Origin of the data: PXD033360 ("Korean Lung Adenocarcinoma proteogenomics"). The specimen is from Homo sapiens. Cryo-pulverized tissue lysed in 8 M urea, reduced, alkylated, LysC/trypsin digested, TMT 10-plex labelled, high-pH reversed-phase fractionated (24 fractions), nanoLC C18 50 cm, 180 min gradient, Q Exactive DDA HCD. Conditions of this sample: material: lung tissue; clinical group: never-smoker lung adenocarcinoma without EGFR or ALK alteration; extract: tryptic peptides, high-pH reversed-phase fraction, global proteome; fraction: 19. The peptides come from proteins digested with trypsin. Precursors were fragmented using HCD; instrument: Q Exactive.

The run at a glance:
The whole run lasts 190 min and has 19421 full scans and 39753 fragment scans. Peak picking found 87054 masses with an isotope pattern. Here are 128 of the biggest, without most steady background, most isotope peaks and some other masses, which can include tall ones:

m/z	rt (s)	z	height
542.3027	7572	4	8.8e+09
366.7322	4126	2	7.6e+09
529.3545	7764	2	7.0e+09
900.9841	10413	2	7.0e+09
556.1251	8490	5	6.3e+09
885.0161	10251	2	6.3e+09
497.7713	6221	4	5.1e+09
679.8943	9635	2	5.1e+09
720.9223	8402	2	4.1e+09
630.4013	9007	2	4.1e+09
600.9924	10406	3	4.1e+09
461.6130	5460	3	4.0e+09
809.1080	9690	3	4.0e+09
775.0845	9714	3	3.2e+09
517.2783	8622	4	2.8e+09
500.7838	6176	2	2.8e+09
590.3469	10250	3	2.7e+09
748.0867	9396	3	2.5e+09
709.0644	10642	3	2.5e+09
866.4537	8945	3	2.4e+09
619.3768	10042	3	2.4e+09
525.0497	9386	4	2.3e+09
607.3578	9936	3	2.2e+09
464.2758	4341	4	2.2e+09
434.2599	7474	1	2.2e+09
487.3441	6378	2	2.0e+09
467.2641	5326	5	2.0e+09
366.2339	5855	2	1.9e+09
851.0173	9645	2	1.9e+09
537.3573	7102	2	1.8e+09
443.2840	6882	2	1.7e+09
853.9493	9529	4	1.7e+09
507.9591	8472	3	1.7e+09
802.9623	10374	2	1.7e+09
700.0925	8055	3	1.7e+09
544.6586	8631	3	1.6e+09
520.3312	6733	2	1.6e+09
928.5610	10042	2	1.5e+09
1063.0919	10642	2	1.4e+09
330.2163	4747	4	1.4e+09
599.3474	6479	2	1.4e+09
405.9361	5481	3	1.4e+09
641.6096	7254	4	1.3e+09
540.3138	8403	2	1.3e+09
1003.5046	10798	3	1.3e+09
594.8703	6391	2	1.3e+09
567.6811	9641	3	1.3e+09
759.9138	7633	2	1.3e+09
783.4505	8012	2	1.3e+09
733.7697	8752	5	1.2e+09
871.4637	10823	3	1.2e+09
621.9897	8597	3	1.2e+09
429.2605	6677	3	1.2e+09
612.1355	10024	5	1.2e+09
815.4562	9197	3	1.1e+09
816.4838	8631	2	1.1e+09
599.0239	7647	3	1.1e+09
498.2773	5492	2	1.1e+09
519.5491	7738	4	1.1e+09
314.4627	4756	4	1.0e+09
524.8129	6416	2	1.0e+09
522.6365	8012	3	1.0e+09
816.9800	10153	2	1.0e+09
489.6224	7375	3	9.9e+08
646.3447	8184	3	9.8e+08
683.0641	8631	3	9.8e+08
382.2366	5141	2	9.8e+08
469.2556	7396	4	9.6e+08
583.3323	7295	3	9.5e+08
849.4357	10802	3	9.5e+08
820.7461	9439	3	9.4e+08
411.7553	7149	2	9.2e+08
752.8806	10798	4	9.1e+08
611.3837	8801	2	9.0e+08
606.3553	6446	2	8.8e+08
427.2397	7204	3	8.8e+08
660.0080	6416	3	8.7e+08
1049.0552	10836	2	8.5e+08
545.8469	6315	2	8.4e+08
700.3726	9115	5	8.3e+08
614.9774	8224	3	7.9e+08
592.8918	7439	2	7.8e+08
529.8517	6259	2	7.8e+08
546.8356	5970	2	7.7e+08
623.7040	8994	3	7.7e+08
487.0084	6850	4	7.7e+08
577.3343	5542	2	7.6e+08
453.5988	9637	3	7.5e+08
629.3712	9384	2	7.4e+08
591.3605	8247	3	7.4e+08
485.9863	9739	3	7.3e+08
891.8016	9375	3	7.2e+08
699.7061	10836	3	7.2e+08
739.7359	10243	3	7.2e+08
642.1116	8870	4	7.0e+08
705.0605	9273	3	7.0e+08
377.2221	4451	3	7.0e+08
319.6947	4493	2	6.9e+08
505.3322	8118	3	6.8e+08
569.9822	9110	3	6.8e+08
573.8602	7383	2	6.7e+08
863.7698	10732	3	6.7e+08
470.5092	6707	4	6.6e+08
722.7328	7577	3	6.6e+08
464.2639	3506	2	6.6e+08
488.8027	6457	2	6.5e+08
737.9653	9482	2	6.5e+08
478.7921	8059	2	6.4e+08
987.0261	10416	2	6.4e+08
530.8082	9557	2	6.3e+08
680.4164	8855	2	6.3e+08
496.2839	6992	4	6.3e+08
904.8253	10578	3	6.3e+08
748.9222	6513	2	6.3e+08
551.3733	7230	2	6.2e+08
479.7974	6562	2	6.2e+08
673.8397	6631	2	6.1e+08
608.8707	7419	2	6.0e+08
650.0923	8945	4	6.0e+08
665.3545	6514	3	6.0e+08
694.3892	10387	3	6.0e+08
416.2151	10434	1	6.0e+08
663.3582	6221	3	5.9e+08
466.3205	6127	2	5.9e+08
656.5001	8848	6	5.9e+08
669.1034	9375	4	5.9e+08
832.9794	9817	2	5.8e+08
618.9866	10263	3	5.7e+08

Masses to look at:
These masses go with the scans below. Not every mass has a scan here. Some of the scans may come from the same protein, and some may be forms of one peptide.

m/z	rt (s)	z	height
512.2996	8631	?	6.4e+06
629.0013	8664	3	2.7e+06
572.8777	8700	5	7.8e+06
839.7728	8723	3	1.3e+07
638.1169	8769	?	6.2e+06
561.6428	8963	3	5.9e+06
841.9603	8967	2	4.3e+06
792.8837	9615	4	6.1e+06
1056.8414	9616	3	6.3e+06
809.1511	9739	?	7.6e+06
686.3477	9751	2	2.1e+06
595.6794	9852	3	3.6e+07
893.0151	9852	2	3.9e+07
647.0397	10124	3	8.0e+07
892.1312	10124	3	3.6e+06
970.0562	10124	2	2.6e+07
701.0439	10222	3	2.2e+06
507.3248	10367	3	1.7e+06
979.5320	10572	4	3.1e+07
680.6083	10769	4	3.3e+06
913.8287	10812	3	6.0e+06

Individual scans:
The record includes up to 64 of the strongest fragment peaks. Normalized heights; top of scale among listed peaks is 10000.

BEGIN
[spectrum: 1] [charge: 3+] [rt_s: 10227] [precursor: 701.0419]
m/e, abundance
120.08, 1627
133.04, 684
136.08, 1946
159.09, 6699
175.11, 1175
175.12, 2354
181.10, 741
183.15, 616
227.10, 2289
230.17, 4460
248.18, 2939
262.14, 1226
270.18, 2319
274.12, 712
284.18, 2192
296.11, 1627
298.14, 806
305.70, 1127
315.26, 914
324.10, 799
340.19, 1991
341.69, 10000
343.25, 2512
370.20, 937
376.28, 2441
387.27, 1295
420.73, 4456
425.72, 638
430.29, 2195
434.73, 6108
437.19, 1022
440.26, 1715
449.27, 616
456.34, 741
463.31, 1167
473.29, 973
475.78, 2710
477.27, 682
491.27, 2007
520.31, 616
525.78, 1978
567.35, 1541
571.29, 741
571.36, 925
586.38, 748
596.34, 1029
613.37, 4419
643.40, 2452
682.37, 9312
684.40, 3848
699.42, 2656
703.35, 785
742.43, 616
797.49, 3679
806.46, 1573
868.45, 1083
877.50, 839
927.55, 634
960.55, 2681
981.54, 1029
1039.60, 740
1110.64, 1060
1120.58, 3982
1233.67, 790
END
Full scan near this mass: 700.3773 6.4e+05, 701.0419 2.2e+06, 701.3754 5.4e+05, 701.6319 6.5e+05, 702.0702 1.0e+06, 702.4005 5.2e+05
Possible identities:
#1 (tmt)-LSHDWLC(cam)YLAPEIVR (secure, 99%)
From: Kinase suppressor of Ras 1 (KSR1, Q8IVT5)
Ions assigned: 133.04 immonium C(cam), 136.08 immonium Y, 159.09 immonium W, 175.12 y1, 227.10 int. PE, 230.17 intact tag, 274.12 int. LC(cam), 284.18 b3(2+), 296.11 int. C(cam)Y-CO, 298.14 int. APE, 315.26 a1, 324.10 int. C(cam)Y, 340.19 int. PEI, 341.69 b4(2+), 343.25 b1, 387.27 y3, 425.72 b5-H2O(2+), 430.29 b2, 434.73 b5(2+), 437.19 int. LC(cam)Y, 491.27 b6(2+), 567.35 b3, 571.29 b7(2+), 596.34 y5-NH3, 613.37 y5, 682.37 b4, 684.40 y6, 797.49 y7, 868.45 b5, 960.55 y8, 981.54 b6, 1120.58 y9, 1233.67 y10

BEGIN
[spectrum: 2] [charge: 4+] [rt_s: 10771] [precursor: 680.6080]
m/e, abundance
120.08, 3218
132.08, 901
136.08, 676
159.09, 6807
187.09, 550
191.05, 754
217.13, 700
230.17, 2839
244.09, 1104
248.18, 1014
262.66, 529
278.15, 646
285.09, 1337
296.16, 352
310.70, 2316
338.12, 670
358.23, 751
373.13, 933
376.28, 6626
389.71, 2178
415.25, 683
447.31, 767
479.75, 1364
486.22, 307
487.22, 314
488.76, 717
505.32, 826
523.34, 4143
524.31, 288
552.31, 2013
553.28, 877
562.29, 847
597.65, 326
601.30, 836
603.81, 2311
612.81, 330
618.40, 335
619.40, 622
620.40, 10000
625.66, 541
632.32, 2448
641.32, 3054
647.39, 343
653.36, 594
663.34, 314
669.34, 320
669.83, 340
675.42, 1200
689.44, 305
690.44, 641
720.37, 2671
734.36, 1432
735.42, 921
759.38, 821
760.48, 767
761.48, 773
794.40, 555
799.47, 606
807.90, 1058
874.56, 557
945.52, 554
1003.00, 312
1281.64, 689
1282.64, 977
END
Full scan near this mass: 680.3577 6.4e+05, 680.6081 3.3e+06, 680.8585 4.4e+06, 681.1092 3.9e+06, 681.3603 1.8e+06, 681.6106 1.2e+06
Possible identities:
#1 (tmt)-QGHEPPTFTGWFLAWDPFK(tmt) (secure, 99%)
From: Villin-1 (VIL1, P09327)
Ions assigned: 120.08 immonium F, 159.09 immonium W, 230.17 intact tag, 278.15 int. PPT-H2O, 296.16 int. PPT, 310.70 y3(2+), 358.23 b1, 376.28 y1, 389.71 b5(2+), 415.25 b2, 479.75 b7-H2O(2+), 488.76 b7(2+), 523.34 y2, 524.31 a3, 552.31 b3, 553.28 b8-H2O(2+), 562.29 b8(2+), 601.30 int. PPTFTG, 603.81 b9-H2O(2+), 612.81 b9(2+), 620.40 y3, 632.32 b10-H2O(2+), 641.32 b10(2+), 663.34 b4-H2O, 734.36 b11(2+), 735.42 y4, 807.90 b12(2+), 1281.64 b10, 1282.64 b10 iso1

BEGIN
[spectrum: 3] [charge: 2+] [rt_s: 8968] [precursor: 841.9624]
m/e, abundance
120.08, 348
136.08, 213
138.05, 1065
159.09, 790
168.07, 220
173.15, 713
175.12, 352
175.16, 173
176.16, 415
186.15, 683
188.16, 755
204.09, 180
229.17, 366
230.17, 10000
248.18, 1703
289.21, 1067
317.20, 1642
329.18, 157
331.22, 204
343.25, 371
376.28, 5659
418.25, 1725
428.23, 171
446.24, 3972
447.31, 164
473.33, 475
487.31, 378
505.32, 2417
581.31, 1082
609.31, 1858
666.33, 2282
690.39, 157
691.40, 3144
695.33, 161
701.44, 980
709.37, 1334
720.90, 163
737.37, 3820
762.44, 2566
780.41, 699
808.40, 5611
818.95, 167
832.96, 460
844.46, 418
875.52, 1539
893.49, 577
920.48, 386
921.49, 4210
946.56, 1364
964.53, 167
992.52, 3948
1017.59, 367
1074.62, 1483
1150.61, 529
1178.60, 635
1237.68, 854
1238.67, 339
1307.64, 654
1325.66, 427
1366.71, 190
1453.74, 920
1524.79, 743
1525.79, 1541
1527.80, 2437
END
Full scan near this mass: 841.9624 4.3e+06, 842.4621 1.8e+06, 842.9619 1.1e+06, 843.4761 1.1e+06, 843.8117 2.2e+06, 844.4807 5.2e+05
Possible identities:
#1 (tmt)-SEYGAALAWEK(tmt) (secure, 99%)
From: Complement component C6 (C6, P13671)
Ions assigned: 136.08 immonium Y, 159.09 immonium W, 230.17 intact tag, 289.21 a1, 317.20 b1, 376.28 y1, 418.25 a2, 428.23 b2-H2O, 446.24 b2, 487.31 y2-H2O, 505.32 y2, 581.31 a3, 609.31 b3, 666.33 b4, 691.40 y3, 709.37 a5, 737.37 b5, 762.44 y4, 780.41 a6, 808.40 b6, 832.96 precursor-H2O(2+), 875.52 y5, 893.49 a7, 921.49 b7, 946.56 y6, 964.53 a8, 992.52 b8, 1017.59 y7, 1074.62 y8, 1150.61 a9, 1178.60 b9, 1237.68 y9, 1307.64 b10, 1366.71 y10

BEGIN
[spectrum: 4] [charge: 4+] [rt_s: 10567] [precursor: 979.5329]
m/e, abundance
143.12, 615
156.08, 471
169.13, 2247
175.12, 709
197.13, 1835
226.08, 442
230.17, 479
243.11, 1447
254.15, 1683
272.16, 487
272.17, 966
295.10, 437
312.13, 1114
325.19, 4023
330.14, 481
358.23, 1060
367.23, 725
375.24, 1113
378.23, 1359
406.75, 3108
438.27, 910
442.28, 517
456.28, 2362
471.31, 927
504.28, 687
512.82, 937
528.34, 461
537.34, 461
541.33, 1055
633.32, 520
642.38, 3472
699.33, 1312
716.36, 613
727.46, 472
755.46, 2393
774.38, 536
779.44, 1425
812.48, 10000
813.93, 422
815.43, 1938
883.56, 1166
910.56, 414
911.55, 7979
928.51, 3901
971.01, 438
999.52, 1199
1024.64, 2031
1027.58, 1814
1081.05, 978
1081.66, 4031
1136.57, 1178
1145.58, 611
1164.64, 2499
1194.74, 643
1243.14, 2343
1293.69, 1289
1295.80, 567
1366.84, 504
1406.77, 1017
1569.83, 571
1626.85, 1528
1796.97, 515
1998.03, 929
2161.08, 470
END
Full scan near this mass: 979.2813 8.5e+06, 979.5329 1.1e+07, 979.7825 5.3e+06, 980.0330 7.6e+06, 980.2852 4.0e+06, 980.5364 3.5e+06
Possible identities:
#1 (tmt)-QLGNLGVLGITAPVQYGGSGLGYLEHVLVM(ox)EEISR (probable, 90%)
From: Isovaleryl-CoA dehydrogenase, mitochondrial (IVD, P26440)
Ions assigned: 175.12 y1, 230.17 intact tag, 325.19 int. PVQ, 358.23 b1, 375.24 y3, 471.31 b2, 504.28 y4, 528.34 b3, 633.32 y5, 642.38 b4, 716.36 y6-CH4SO, 727.46 a5, 755.46 b5, 812.48 b6, 815.43 y7-CH4SO, 883.56 a7, 911.55 b7, 928.51 y8-CH4SO, 1024.64 b8, 1027.58 y9-CH4SO, 1081.66 b9, 1164.64 y10-CH4SO, 1194.74 b10, 1293.69 y11-CH4SO, 1366.84 b12, 1406.77 y12-CH4SO, 1569.83 y13-CH4SO, 1626.85 y14-CH4SO, 1796.97 y16-CH4SO, 1998.03 y19-CH4SO, 2161.08 y20-CH4SO

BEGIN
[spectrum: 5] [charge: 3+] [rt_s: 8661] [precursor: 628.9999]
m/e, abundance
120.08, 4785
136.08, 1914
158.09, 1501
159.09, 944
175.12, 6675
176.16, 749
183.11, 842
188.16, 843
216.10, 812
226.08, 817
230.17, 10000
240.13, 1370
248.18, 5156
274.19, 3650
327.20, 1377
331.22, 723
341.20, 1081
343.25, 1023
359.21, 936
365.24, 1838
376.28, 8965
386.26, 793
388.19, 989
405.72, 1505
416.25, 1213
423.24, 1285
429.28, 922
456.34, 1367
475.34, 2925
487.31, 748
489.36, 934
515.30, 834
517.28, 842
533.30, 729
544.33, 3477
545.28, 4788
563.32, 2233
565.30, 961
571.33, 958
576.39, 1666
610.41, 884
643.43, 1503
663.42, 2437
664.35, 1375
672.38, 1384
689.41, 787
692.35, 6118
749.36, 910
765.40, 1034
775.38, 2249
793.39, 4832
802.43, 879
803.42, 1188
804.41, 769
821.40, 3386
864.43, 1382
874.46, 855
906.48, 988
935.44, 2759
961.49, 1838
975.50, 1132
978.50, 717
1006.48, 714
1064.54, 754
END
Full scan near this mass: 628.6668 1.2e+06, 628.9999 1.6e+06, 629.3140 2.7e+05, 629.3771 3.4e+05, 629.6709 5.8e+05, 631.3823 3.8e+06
Possible identities:
#1 (tmt)-EGEFTLSAMTSGIRR isolated at M+1 (secure, 99%)
From: Myosin phosphatase Rho-interacting protein (MPRIP, Q6WCQ1)
Ions assigned: 120.08 immonium F, 158.09 y1-NH3, 175.12 y1, 230.17 intact tag, 331.22 y2, 359.21 b1, 517.28 a3, 545.28 b3, 571.33 y5-NH3, 664.35 a4, 672.38 y6-NH3, 689.41 y6, 692.35 b4, 765.40 a5, 775.38 b5-H2O, 793.39 b5, 802.43 y7-H2O, 803.42 y7-NH3, 874.46 y8-NH3, 906.48 b6, 961.49 y9-NH3, 975.50 b7-H2O, 978.50 y9, 1064.54 b8

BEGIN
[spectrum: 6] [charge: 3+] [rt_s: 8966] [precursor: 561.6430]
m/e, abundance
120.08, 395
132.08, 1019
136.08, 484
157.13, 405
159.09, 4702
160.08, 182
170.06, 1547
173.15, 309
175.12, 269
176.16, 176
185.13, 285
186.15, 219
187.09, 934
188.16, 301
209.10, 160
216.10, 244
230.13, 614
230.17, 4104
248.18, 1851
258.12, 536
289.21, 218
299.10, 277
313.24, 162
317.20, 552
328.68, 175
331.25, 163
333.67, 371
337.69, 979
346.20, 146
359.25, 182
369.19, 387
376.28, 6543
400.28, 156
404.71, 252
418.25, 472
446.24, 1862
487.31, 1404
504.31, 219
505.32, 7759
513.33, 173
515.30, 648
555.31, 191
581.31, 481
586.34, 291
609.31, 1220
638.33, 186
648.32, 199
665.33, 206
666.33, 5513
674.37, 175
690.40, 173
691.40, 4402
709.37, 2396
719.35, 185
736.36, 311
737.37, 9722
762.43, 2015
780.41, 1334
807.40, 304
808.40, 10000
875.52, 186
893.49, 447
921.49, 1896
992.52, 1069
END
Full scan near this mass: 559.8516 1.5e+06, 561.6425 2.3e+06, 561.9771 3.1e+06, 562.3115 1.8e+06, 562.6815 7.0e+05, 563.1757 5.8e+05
The same neutral mass as scan 3, in a different charge state and at about the same time. Recurring here: that scan's b6, b7, b8, y1, y2, y3, y4 and y5.
Possible identities:
#1 (tmt)-SEYGAALAWEK(tmt) (secure, 99%)
From: Complement component C6 (C6, P13671)
Ions assigned: 136.08 immonium Y, 157.13 int. AL-CO, 159.09 immonium W, 185.13 int. AL, 230.13 int. AW-CO, 230.17 intact tag, 258.12 int. AW, 289.21 a1, 317.20 b1, 337.69 y3-NH3(2+), 346.20 y3(2+), 359.25 y1-NH3, 376.28 y1, 418.25 a2, 446.24 b2, 487.31 y2-H2O, 505.32 y2, 581.31 a3, 609.31 b3, 638.33 a4, 648.32 b4-H2O, 666.33 b4, 674.37 y3-NH3, 691.40 y3, 709.37 a5, 719.35 b5-H2O, 737.37 b5, 762.43 y4, 780.41 a6, 808.40 b6, 875.52 y5, 893.49 a7, 921.49 b7, 992.52 b8

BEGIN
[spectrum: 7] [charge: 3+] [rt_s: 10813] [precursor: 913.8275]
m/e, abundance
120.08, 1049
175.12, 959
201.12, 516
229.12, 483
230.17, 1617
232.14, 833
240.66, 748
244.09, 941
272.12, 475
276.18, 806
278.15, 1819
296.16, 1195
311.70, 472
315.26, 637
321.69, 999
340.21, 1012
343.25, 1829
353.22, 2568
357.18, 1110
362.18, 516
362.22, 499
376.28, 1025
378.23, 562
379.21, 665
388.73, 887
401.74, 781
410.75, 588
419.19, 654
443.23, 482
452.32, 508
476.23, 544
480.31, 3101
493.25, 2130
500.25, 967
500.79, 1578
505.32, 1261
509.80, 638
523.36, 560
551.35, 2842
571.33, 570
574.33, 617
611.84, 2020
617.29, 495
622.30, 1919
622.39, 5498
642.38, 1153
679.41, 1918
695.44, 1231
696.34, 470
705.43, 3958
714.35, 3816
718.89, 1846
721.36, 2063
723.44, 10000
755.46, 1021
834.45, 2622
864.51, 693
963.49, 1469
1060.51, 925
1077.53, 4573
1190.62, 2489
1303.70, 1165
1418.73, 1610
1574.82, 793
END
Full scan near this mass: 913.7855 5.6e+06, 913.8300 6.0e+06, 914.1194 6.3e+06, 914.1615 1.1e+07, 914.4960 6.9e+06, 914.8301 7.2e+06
Possible identities:
#1 (tmt)-LHAATPPTFGVDLINELVENFGR (secure, 99%)
From: Serine/threonine-protein phosphatase 4 regulatory subunit 1 (PPP4R1, Q8TF05)
Ions assigned: 120.08 immonium F, 175.12 y1, 201.12 int. DL-CO, 229.12 int. DL, 230.17 intact tag, 232.14 y2, 240.66 b2(2+), 244.09 int. NE, 272.12 int. GVD, 276.18 b3(2+), 278.15 int. TPP-H2O, 296.16 int. TPP, 311.70 b4(2+), 315.26 a1, 343.25 b1, 353.22 b5-H2O(2+), 357.18 int. INE, 362.18 y3-NH3, 362.22 b5(2+), 379.21 y3, 401.74 b6-H2O(2+), 410.75 b6(2+), 419.19 int. FGVD, 443.23 int. PPTF, 452.32 a2, 476.23 y4-NH3, 480.31 b2, 493.25 y4, 500.25 int. PPTFG, 500.79 b8-H2O(2+), 509.80 b8(2+), 523.36 a3, 551.35 b3, 574.33 b9-H2O(2+), 611.84 b10(2+), 617.29 int. PTFGVD, 622.30 y5, 622.39 b4, 695.44 a5, 705.43 b5-H2O, 718.89 b12(2+), 721.36 y6, 723.44 b5, 834.45 y7, 963.49 y8, 1060.51 y9-NH3, 1077.53 y9, 1190.62 y10, 1303.70 y11, 1418.73 y12, 1574.82 y14

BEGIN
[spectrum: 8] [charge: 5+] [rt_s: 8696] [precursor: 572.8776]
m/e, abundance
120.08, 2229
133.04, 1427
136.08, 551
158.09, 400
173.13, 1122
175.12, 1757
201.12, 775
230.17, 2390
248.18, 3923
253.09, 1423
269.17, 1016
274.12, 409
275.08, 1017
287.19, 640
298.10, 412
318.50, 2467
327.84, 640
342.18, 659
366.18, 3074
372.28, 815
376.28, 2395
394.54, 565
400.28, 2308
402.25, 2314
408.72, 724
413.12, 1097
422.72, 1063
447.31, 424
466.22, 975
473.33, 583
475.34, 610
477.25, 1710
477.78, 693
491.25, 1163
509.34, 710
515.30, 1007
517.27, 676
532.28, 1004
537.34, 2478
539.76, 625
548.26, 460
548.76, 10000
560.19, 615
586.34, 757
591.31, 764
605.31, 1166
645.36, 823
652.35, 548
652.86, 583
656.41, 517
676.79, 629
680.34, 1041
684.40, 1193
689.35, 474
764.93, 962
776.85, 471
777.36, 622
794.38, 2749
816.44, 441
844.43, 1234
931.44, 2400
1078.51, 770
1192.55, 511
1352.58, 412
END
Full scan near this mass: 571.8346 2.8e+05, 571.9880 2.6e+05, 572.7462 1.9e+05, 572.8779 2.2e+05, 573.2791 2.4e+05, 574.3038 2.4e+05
Possible identities:
#1 (tmt)-GIHFC(cam)HDLVSLC(cam)NFHNYDNLR (secure, 99%)
From: Isoform 3 of Glutaminase kidney isoform, mitochondrial (GLS, O94925-3) (or a close relative)
Ions assigned: 120.08 immonium F, 133.04 immonium C(cam), 136.08 immonium Y, 158.09 y1-NH3, 173.13 int. SL-CO, 175.12 y1, 201.12 int. SL, 230.17 intact tag, 253.09 int. HD, 269.17 b3(2+), 274.12 int. LC(cam), 275.08 int. C(cam)N, 287.19 b1, 298.10 int. C(cam)H, 327.84 b6(3+), 366.18 b7(3+), 372.28 a2, 400.28 b2, 402.25 y3, 413.12 int. C(cam)HD, 422.72 b5(2+), 466.22 y7(2+), 491.25 b6(2+), 509.34 a3, 517.27 y4, 537.34 b3, 539.76 y8(2+), 548.76 b7(2+), 560.19 int. FC(cam)HD, 605.31 b8(2+), 656.41 a4, 676.79 y10(2+), 680.34 y5, 684.40 b4, 689.35 b10-H2O(2+), 776.85 y12(2+), 777.36 y6-NH3, 794.38 y6, 816.44 a5, 844.43 b5, 931.44 y7, 1078.51 y8, 1192.55 y9, 1352.58 y10

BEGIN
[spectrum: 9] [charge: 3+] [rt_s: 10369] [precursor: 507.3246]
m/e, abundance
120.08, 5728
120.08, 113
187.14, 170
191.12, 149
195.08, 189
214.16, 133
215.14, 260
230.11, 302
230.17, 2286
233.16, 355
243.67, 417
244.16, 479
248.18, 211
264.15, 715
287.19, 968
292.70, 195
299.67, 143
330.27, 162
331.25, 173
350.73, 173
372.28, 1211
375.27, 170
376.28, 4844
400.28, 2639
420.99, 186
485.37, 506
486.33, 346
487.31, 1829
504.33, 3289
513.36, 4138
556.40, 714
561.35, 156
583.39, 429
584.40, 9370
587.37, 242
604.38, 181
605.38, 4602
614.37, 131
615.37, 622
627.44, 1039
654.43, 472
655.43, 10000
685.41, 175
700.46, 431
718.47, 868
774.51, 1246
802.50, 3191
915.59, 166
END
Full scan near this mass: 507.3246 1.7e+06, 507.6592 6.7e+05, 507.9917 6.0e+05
Possible identities:
#1 (tmt)-GILAAFLTQK(tmt) (secure, 99%)
From: UDP-glucose:glycoprotein glucosyltransferase 2 (UGGT2, Q9NYU1)
Ions assigned: 120.08 immonium F, 187.14 int. LT-CO, 215.14 int. LT, 230.11 int. TQ, 230.17 intact tag, 244.16 y2-NH3(2+), 287.19 b1, 350.73 y4-H2O(2+), 372.28 a2, 376.28 y1, 400.28 b2, 485.37 a3, 487.31 y2-NH3, 504.33 y2, 513.36 b3, 556.40 a4, 584.40 b4, 587.37 y3-H2O, 605.38 y3, 627.44 a5, 655.43 b5, 700.46 y4-H2O, 718.47 y4, 774.51 a6, 802.50 b6, 915.59 b7

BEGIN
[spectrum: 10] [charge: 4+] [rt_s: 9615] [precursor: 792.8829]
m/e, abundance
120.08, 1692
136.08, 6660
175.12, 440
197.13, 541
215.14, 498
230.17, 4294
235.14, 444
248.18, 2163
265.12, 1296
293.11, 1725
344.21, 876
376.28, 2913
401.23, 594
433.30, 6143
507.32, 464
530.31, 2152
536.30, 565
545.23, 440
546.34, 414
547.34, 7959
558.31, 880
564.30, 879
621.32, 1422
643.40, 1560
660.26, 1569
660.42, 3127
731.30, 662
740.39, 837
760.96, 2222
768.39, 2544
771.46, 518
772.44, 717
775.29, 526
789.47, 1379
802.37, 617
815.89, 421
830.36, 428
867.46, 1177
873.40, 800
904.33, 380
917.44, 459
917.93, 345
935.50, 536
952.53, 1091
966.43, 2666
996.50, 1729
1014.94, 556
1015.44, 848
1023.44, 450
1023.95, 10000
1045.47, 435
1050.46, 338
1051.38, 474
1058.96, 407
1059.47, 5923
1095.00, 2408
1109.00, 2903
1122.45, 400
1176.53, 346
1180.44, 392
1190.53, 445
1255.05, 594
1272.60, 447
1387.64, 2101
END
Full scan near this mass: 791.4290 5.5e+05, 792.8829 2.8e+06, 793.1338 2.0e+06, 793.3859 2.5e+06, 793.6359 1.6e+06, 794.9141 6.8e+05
Possible identities:
#1 (tmt)-NGYGFVEFEDSRDADDAVYELNGK(tmt) (secure, 99%)
From: Serine/arginine-rich splicing factor 6 (SRSF6, Q13247)
Ions assigned: 120.08 immonium F, 136.08 immonium Y, 230.17 intact tag, 265.12 int. YE-CO, 293.11 int. YE, 344.21 b1, 376.28 y1, 401.23 b2, 433.30 y2, 530.31 y3-NH3, 536.30 a3, 547.34 y3, 564.30 b3, 621.32 b4, 643.40 y4-NH3, 660.42 y4, 740.39 a5, 768.39 b5, 771.46 y5-H2O, 772.44 y5-NH3, 789.47 y5, 815.89 b12(2+), 867.46 b6, 873.40 b13(2+), 935.50 y6-NH3, 952.53 y6, 966.43 b15(2+), 996.50 b7, 1014.94 b16-H2O(2+), 1015.44 b16-NH3(2+), 1023.95 b16(2+), 1050.46 b17-H2O(2+), 1059.47 b17(2+), 1109.00 b18(2+), 1190.53 b19(2+), 1255.05 b20(2+), 1272.60 b9, 1387.64 b10

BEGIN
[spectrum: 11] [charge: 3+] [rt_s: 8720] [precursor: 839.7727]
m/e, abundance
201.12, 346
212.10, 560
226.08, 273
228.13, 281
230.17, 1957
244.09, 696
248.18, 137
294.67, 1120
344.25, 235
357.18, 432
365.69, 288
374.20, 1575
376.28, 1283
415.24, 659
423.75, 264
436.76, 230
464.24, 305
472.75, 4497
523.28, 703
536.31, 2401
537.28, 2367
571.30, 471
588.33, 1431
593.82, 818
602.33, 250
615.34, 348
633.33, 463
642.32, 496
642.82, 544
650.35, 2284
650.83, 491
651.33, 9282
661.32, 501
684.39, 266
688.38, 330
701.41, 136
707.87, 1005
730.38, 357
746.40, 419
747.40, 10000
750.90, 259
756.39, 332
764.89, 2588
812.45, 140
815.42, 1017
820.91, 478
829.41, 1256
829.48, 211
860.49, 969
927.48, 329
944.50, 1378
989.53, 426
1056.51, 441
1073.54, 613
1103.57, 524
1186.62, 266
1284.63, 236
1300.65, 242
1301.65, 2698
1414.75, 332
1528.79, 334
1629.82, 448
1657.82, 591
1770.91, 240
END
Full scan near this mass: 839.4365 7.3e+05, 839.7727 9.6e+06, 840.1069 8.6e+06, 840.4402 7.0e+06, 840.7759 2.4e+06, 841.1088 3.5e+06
Possible identities:
#1 (tmt)-RSDLQDELDINELPNC(cam)K(tmt) (secure, 99%)
From: Serine/threonine-protein phosphatase 4 regulatory subunit 1 (PPP4R1, Q8TF05)
Ions assigned: 212.10 int. PN, 228.13 int. IN, 230.17 intact tag, 244.09 int. QD, 294.67 b3(2+), 357.18 int. DLQ, 365.69 y4-NH3(2+), 374.20 y4(2+), 376.28 y1, 415.24 b5(2+), 464.24 b6-NH3(2+), 472.75 b6(2+), 536.31 y2, 537.28 b7(2+), 571.30 b3-NH3, 588.33 b3, 593.82 b8(2+), 633.33 y3-NH3, 642.32 b9-H2O(2+), 642.82 b9-NH3(2+), 650.35 y3, 651.33 b9(2+), 684.39 b4-NH3, 701.41 b4, 707.87 b10(2+), 730.38 y4-NH3, 747.40 y4, 756.39 b11-NH3(2+), 764.89 b11(2+), 812.45 b5-NH3, 820.91 b12-NH3(2+), 829.41 b12(2+), 829.48 b5, 860.49 y5, 927.48 b6-NH3, 944.50 b6, 989.53 y6, 1056.51 b7-NH3, 1073.54 b7, 1103.57 y7, 1186.62 b8, 1284.63 b9-NH3, 1301.65 b9, 1414.75 b10, 1528.79 b11, 1629.82 a12, 1657.82 b12, 1770.91 b13

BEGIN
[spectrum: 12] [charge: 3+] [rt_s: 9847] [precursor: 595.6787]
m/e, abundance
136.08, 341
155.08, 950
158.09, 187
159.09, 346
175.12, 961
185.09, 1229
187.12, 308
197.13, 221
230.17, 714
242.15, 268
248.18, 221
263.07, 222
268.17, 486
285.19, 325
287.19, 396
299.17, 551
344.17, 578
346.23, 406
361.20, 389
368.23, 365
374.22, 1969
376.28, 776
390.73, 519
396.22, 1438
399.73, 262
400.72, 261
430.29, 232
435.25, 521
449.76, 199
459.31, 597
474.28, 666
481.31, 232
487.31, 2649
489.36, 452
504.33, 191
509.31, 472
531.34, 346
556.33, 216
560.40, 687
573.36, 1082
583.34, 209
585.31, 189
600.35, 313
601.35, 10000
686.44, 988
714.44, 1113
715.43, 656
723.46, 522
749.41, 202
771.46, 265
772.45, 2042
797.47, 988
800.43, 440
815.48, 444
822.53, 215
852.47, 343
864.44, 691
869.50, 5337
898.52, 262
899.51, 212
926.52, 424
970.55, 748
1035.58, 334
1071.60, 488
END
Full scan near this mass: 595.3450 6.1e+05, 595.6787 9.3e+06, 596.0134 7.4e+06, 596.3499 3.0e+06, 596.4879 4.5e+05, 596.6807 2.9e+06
Possible identities:
#1 (tmt)-GSLNITTPGLQIWR (secure, 99%)
From: Villin-1 (VIL1, P09327)
Ions assigned: 155.08 int. PG, 158.09 y1-NH3, 159.09 immonium W, 175.12 y1, 230.17 intact tag, 242.15 int. LQ, 268.17 int. PGL, 287.19 b1, 299.17 int. GLQ, 344.17 y2-NH3, 346.23 a2, 361.20 y2, 374.22 b2, 396.22 int. PGLQ, 435.25 y7(2+), 459.31 a3, 474.28 y3, 487.31 b3, 509.31 int. PGLQI, 573.36 a4, 583.34 b4-H2O, 585.31 y4-NH3, 601.35 b4, 686.44 a5, 714.44 b5, 715.43 y5, 772.45 y6, 797.47 b6-H2O, 815.48 b6, 852.47 y7-NH3, 869.50 y7, 898.52 b7-H2O, 899.51 b7-NH3, 970.55 y8, 1071.60 y9

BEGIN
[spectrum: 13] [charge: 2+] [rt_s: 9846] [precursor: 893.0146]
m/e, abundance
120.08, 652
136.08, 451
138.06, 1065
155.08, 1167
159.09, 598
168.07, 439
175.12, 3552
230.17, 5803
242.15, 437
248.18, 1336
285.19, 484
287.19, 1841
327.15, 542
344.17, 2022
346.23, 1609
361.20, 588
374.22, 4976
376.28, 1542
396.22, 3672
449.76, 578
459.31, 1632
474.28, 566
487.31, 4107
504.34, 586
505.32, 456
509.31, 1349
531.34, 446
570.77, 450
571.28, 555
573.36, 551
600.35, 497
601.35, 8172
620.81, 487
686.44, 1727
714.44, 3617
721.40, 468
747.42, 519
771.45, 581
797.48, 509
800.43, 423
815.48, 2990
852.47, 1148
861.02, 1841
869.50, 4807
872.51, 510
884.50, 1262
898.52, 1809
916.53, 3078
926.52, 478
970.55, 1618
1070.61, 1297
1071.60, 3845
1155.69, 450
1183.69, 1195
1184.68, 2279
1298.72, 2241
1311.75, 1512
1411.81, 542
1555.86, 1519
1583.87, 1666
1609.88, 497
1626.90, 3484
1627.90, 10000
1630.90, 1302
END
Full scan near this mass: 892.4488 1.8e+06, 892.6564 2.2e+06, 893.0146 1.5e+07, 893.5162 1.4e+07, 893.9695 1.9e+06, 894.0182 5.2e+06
Same neutral mass as scan 12, in a different charge state and at about the same time. The peaks in common include that scan's b5, b6, y1, y2, y3, y7, y8 and y9.
Possible identities:
#1 (tmt)-GSLNITTPGLQIWR (secure, 99%)
From: Villin-1 (VIL1, P09327)
Ions assigned: 155.08 int. PG, 159.09 immonium W, 175.12 y1, 230.17 intact tag, 242.15 int. LQ, 287.19 b1, 344.17 y2-NH3, 346.23 a2, 361.20 y2, 374.22 b2, 396.22 int. PGLQ, 459.31 a3, 474.28 y3, 487.31 b3, 509.31 int. PGLQI, 573.36 a4, 601.35 b4, 686.44 a5, 714.44 b5, 797.48 b6-H2O, 815.48 b6, 852.47 y7-NH3, 869.50 y7, 884.50 precursor-NH3(2+), 898.52 b7-H2O, 916.53 b7, 970.55 y8, 1070.61 b9, 1071.60 y9, 1155.69 a10, 1183.69 b10, 1184.68 y10, 1298.72 y11, 1311.75 b11, 1411.81 y12

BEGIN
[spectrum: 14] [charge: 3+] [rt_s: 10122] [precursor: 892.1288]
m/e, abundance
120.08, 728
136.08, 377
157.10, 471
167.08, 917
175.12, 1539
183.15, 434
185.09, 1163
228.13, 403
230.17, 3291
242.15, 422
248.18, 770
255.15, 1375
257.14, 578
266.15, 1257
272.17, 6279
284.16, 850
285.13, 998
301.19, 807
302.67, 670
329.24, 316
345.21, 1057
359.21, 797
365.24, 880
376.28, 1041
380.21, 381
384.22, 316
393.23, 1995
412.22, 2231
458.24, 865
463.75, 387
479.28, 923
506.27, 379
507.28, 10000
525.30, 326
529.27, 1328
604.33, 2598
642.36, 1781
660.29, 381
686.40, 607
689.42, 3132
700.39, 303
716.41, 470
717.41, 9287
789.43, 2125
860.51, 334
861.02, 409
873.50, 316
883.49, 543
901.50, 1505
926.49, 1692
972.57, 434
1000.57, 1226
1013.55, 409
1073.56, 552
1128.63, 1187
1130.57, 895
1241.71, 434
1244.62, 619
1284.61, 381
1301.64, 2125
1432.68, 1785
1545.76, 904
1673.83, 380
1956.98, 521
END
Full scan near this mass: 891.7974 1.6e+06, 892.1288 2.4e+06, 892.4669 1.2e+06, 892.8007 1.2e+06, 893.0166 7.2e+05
Possible identities:
#1 (tmt)-YNPIPSVQLMGNGFHFLAGEPR isolated at M+1 (secure, 99%)
From: Complement component C6 (C6, P13671)
Ions assigned: 120.08 immonium F, 136.08 immonium Y, 157.10 int. PS-CO, 167.08 int. PS-H2O, 175.12 y1, 185.09 int. PS, 228.13 int. VQ, 230.17 intact tag, 242.15 int. QL, 255.15 y2-NH3, 257.14 int. FH-CO, 266.15 int. PSV-H2O, 272.17 y2, 284.16 int. PSV, 285.13 int. FH, 365.24 a1, 393.23 b1, 412.22 int. PSVQ, 458.24 y4, 463.75 y8(2+), 479.28 a2, 507.28 b2, 525.30 int. PSVQL, 529.27 y5, 604.33 b3, 642.36 y6, 689.42 a4, 700.39 b4-NH3, 717.41 b4, 789.43 y7, 873.50 a6, 883.49 b6-H2O, 901.50 b6, 926.49 y8, 972.57 a7, 1000.57 b7, 1073.56 y9, 1128.63 b8, 1130.57 y10, 1241.71 b9, 1244.62 y11, 1284.61 y12-NH3, 1301.64 y12, 1432.68 y13, 1545.76 y14, 1673.83 y15, 1956.98 y18

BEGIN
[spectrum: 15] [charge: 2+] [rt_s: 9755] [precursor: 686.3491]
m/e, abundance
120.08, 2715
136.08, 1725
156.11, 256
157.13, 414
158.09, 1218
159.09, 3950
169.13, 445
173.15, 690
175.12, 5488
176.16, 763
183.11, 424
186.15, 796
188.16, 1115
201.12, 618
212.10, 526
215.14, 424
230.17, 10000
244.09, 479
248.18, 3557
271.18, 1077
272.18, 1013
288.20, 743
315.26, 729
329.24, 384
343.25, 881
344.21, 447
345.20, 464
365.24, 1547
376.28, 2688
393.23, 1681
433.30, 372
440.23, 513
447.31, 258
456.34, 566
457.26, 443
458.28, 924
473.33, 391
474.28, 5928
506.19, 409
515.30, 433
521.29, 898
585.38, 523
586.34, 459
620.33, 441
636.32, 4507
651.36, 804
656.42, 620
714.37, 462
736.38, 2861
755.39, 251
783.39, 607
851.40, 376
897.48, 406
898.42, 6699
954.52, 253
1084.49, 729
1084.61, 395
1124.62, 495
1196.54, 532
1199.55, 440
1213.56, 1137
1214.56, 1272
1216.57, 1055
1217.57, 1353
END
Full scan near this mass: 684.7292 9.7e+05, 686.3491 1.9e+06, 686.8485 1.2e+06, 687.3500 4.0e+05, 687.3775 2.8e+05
Possible identities:
#1 (tmt)-YQDFDWLR (secure, 99%)
From: Sorting nexin-30 (SNX30, Q5VWJ9)
Ions assigned: 120.08 immonium F, 136.08 immonium Y, 158.09 y1-NH3, 159.09 immonium W, 175.12 y1, 230.17 intact tag, 244.09 int. QD, 271.18 y2-NH3, 288.20 y2, 365.24 a1, 393.23 b1, 457.26 y3-NH3, 474.28 y3, 506.19 int. QDFD, 521.29 b2, 636.32 b3, 736.38 y5, 755.39 a4, 783.39 b4, 851.40 y6, 898.42 b5, 1084.49 b6

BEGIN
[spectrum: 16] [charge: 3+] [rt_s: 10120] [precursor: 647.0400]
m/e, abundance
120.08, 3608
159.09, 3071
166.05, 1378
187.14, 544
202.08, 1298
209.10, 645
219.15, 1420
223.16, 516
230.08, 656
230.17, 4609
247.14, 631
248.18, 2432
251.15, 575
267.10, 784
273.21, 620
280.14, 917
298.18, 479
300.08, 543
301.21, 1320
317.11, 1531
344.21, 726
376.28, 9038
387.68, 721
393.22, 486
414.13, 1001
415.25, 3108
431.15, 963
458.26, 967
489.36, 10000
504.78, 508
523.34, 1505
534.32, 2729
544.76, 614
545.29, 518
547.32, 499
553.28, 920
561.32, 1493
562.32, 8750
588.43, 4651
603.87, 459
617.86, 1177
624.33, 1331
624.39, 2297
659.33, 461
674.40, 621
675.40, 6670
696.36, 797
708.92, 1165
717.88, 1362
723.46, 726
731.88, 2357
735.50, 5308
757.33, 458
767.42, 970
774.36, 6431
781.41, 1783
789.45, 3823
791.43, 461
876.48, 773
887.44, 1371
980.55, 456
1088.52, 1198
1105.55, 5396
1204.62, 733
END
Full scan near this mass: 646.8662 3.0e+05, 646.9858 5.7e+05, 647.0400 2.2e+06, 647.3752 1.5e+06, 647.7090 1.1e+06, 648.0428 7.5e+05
Possible identities:
#1 (tmt)-ANFLNSNDVFVLK(tmt) (secure, 99%)
From: Villin-1 (VIL1, P09327)
Ions assigned: 120.08 immonium F, 202.08 int. NS, 219.15 int. VF-CO, 230.08 int. ND, 230.17 intact tag, 247.14 int. VF, 273.21 a1, 301.21 b1, 317.11 int. SND, 376.28 y1, 415.25 b2, 431.15 int. NSND, 489.36 y2, 534.32 a3, 545.29 b3-NH3, 562.32 b3, 588.43 y3, 675.40 b4, 735.50 y4, 789.45 b5, 876.48 b6, 1088.52 b8-NH3, 1105.55 b8, 1204.62 b9

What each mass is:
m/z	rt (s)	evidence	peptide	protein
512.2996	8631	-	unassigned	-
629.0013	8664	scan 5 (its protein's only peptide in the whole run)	(tmt)-EGEFTLSAMTSGIRR isolated at M+1	MPRIP (rests on one peptide)
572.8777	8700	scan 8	(tmt)-GIHFC(cam)HDLVSLC(cam)NFHNYDNLR	GLS (or a close relative)
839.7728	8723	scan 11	(tmt)-RSDLQDELDINELPNC(cam)K(tmt)	PPP4R1
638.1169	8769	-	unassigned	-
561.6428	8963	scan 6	(tmt)-SEYGAALAWEK(tmt)	C6
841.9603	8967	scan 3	(tmt)-SEYGAALAWEK(tmt)	C6
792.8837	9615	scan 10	(tmt)-NGYGFVEFEDSRDADDAVYELNGK(tmt)	SRSF6
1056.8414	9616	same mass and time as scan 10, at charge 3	(tmt)-NGYGFVEFEDSRDADDAVYELNGK(tmt)	SRSF6
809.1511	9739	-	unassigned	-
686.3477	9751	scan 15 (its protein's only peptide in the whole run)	(tmt)-YQDFDWLR	SNX30 (rests on one peptide)
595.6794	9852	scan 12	(tmt)-GSLNITTPGLQIWR	VIL1
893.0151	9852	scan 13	(tmt)-GSLNITTPGLQIWR	VIL1
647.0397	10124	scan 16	(tmt)-ANFLNSNDVFVLK(tmt)	VIL1
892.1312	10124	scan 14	(tmt)-YNPIPSVQLMGNGFHFLAGEPR isolated at M+1	C6
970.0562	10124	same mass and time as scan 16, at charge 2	(tmt)-ANFLNSNDVFVLK(tmt)	VIL1
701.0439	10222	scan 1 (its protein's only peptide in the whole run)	(tmt)-LSHDWLC(cam)YLAPEIVR	KSR1 (rests on one peptide)
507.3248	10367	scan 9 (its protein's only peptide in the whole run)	(tmt)-GILAAFLTQK(tmt)	UGGT2 (rests on one peptide)
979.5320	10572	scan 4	(tmt)-QLGNLGVLGITAPVQYGGSGLGYLEHVLVM(ox)EEISR	IVD
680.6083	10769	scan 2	(tmt)-QGHEPPTFTGWFLAWDPFK(tmt)	VIL1
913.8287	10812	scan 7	(tmt)-LHAATPPTFGVDLINELVENFGR	PPP4R1

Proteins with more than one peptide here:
- Scans 2, 12, 13 and 16: 3 peptides of Villin-1 (VIL1, P09327). These scans cover residues 10-23, 537-549 and 700-718 of its 827 residues.
- Scans 3, 6 and 14: 2 peptides of Complement component C6 (C6, P13671). These scans cover residues 184-205 and 449-459 of its 934 residues.
- Scans 7 and 11: 2 peptides of Serine/threonine-protein phosphatase 4 regulatory subunit 1 (PPP4R1, Q8TF05). These scans cover residues 551-567 and 812-834 of its 950 residues.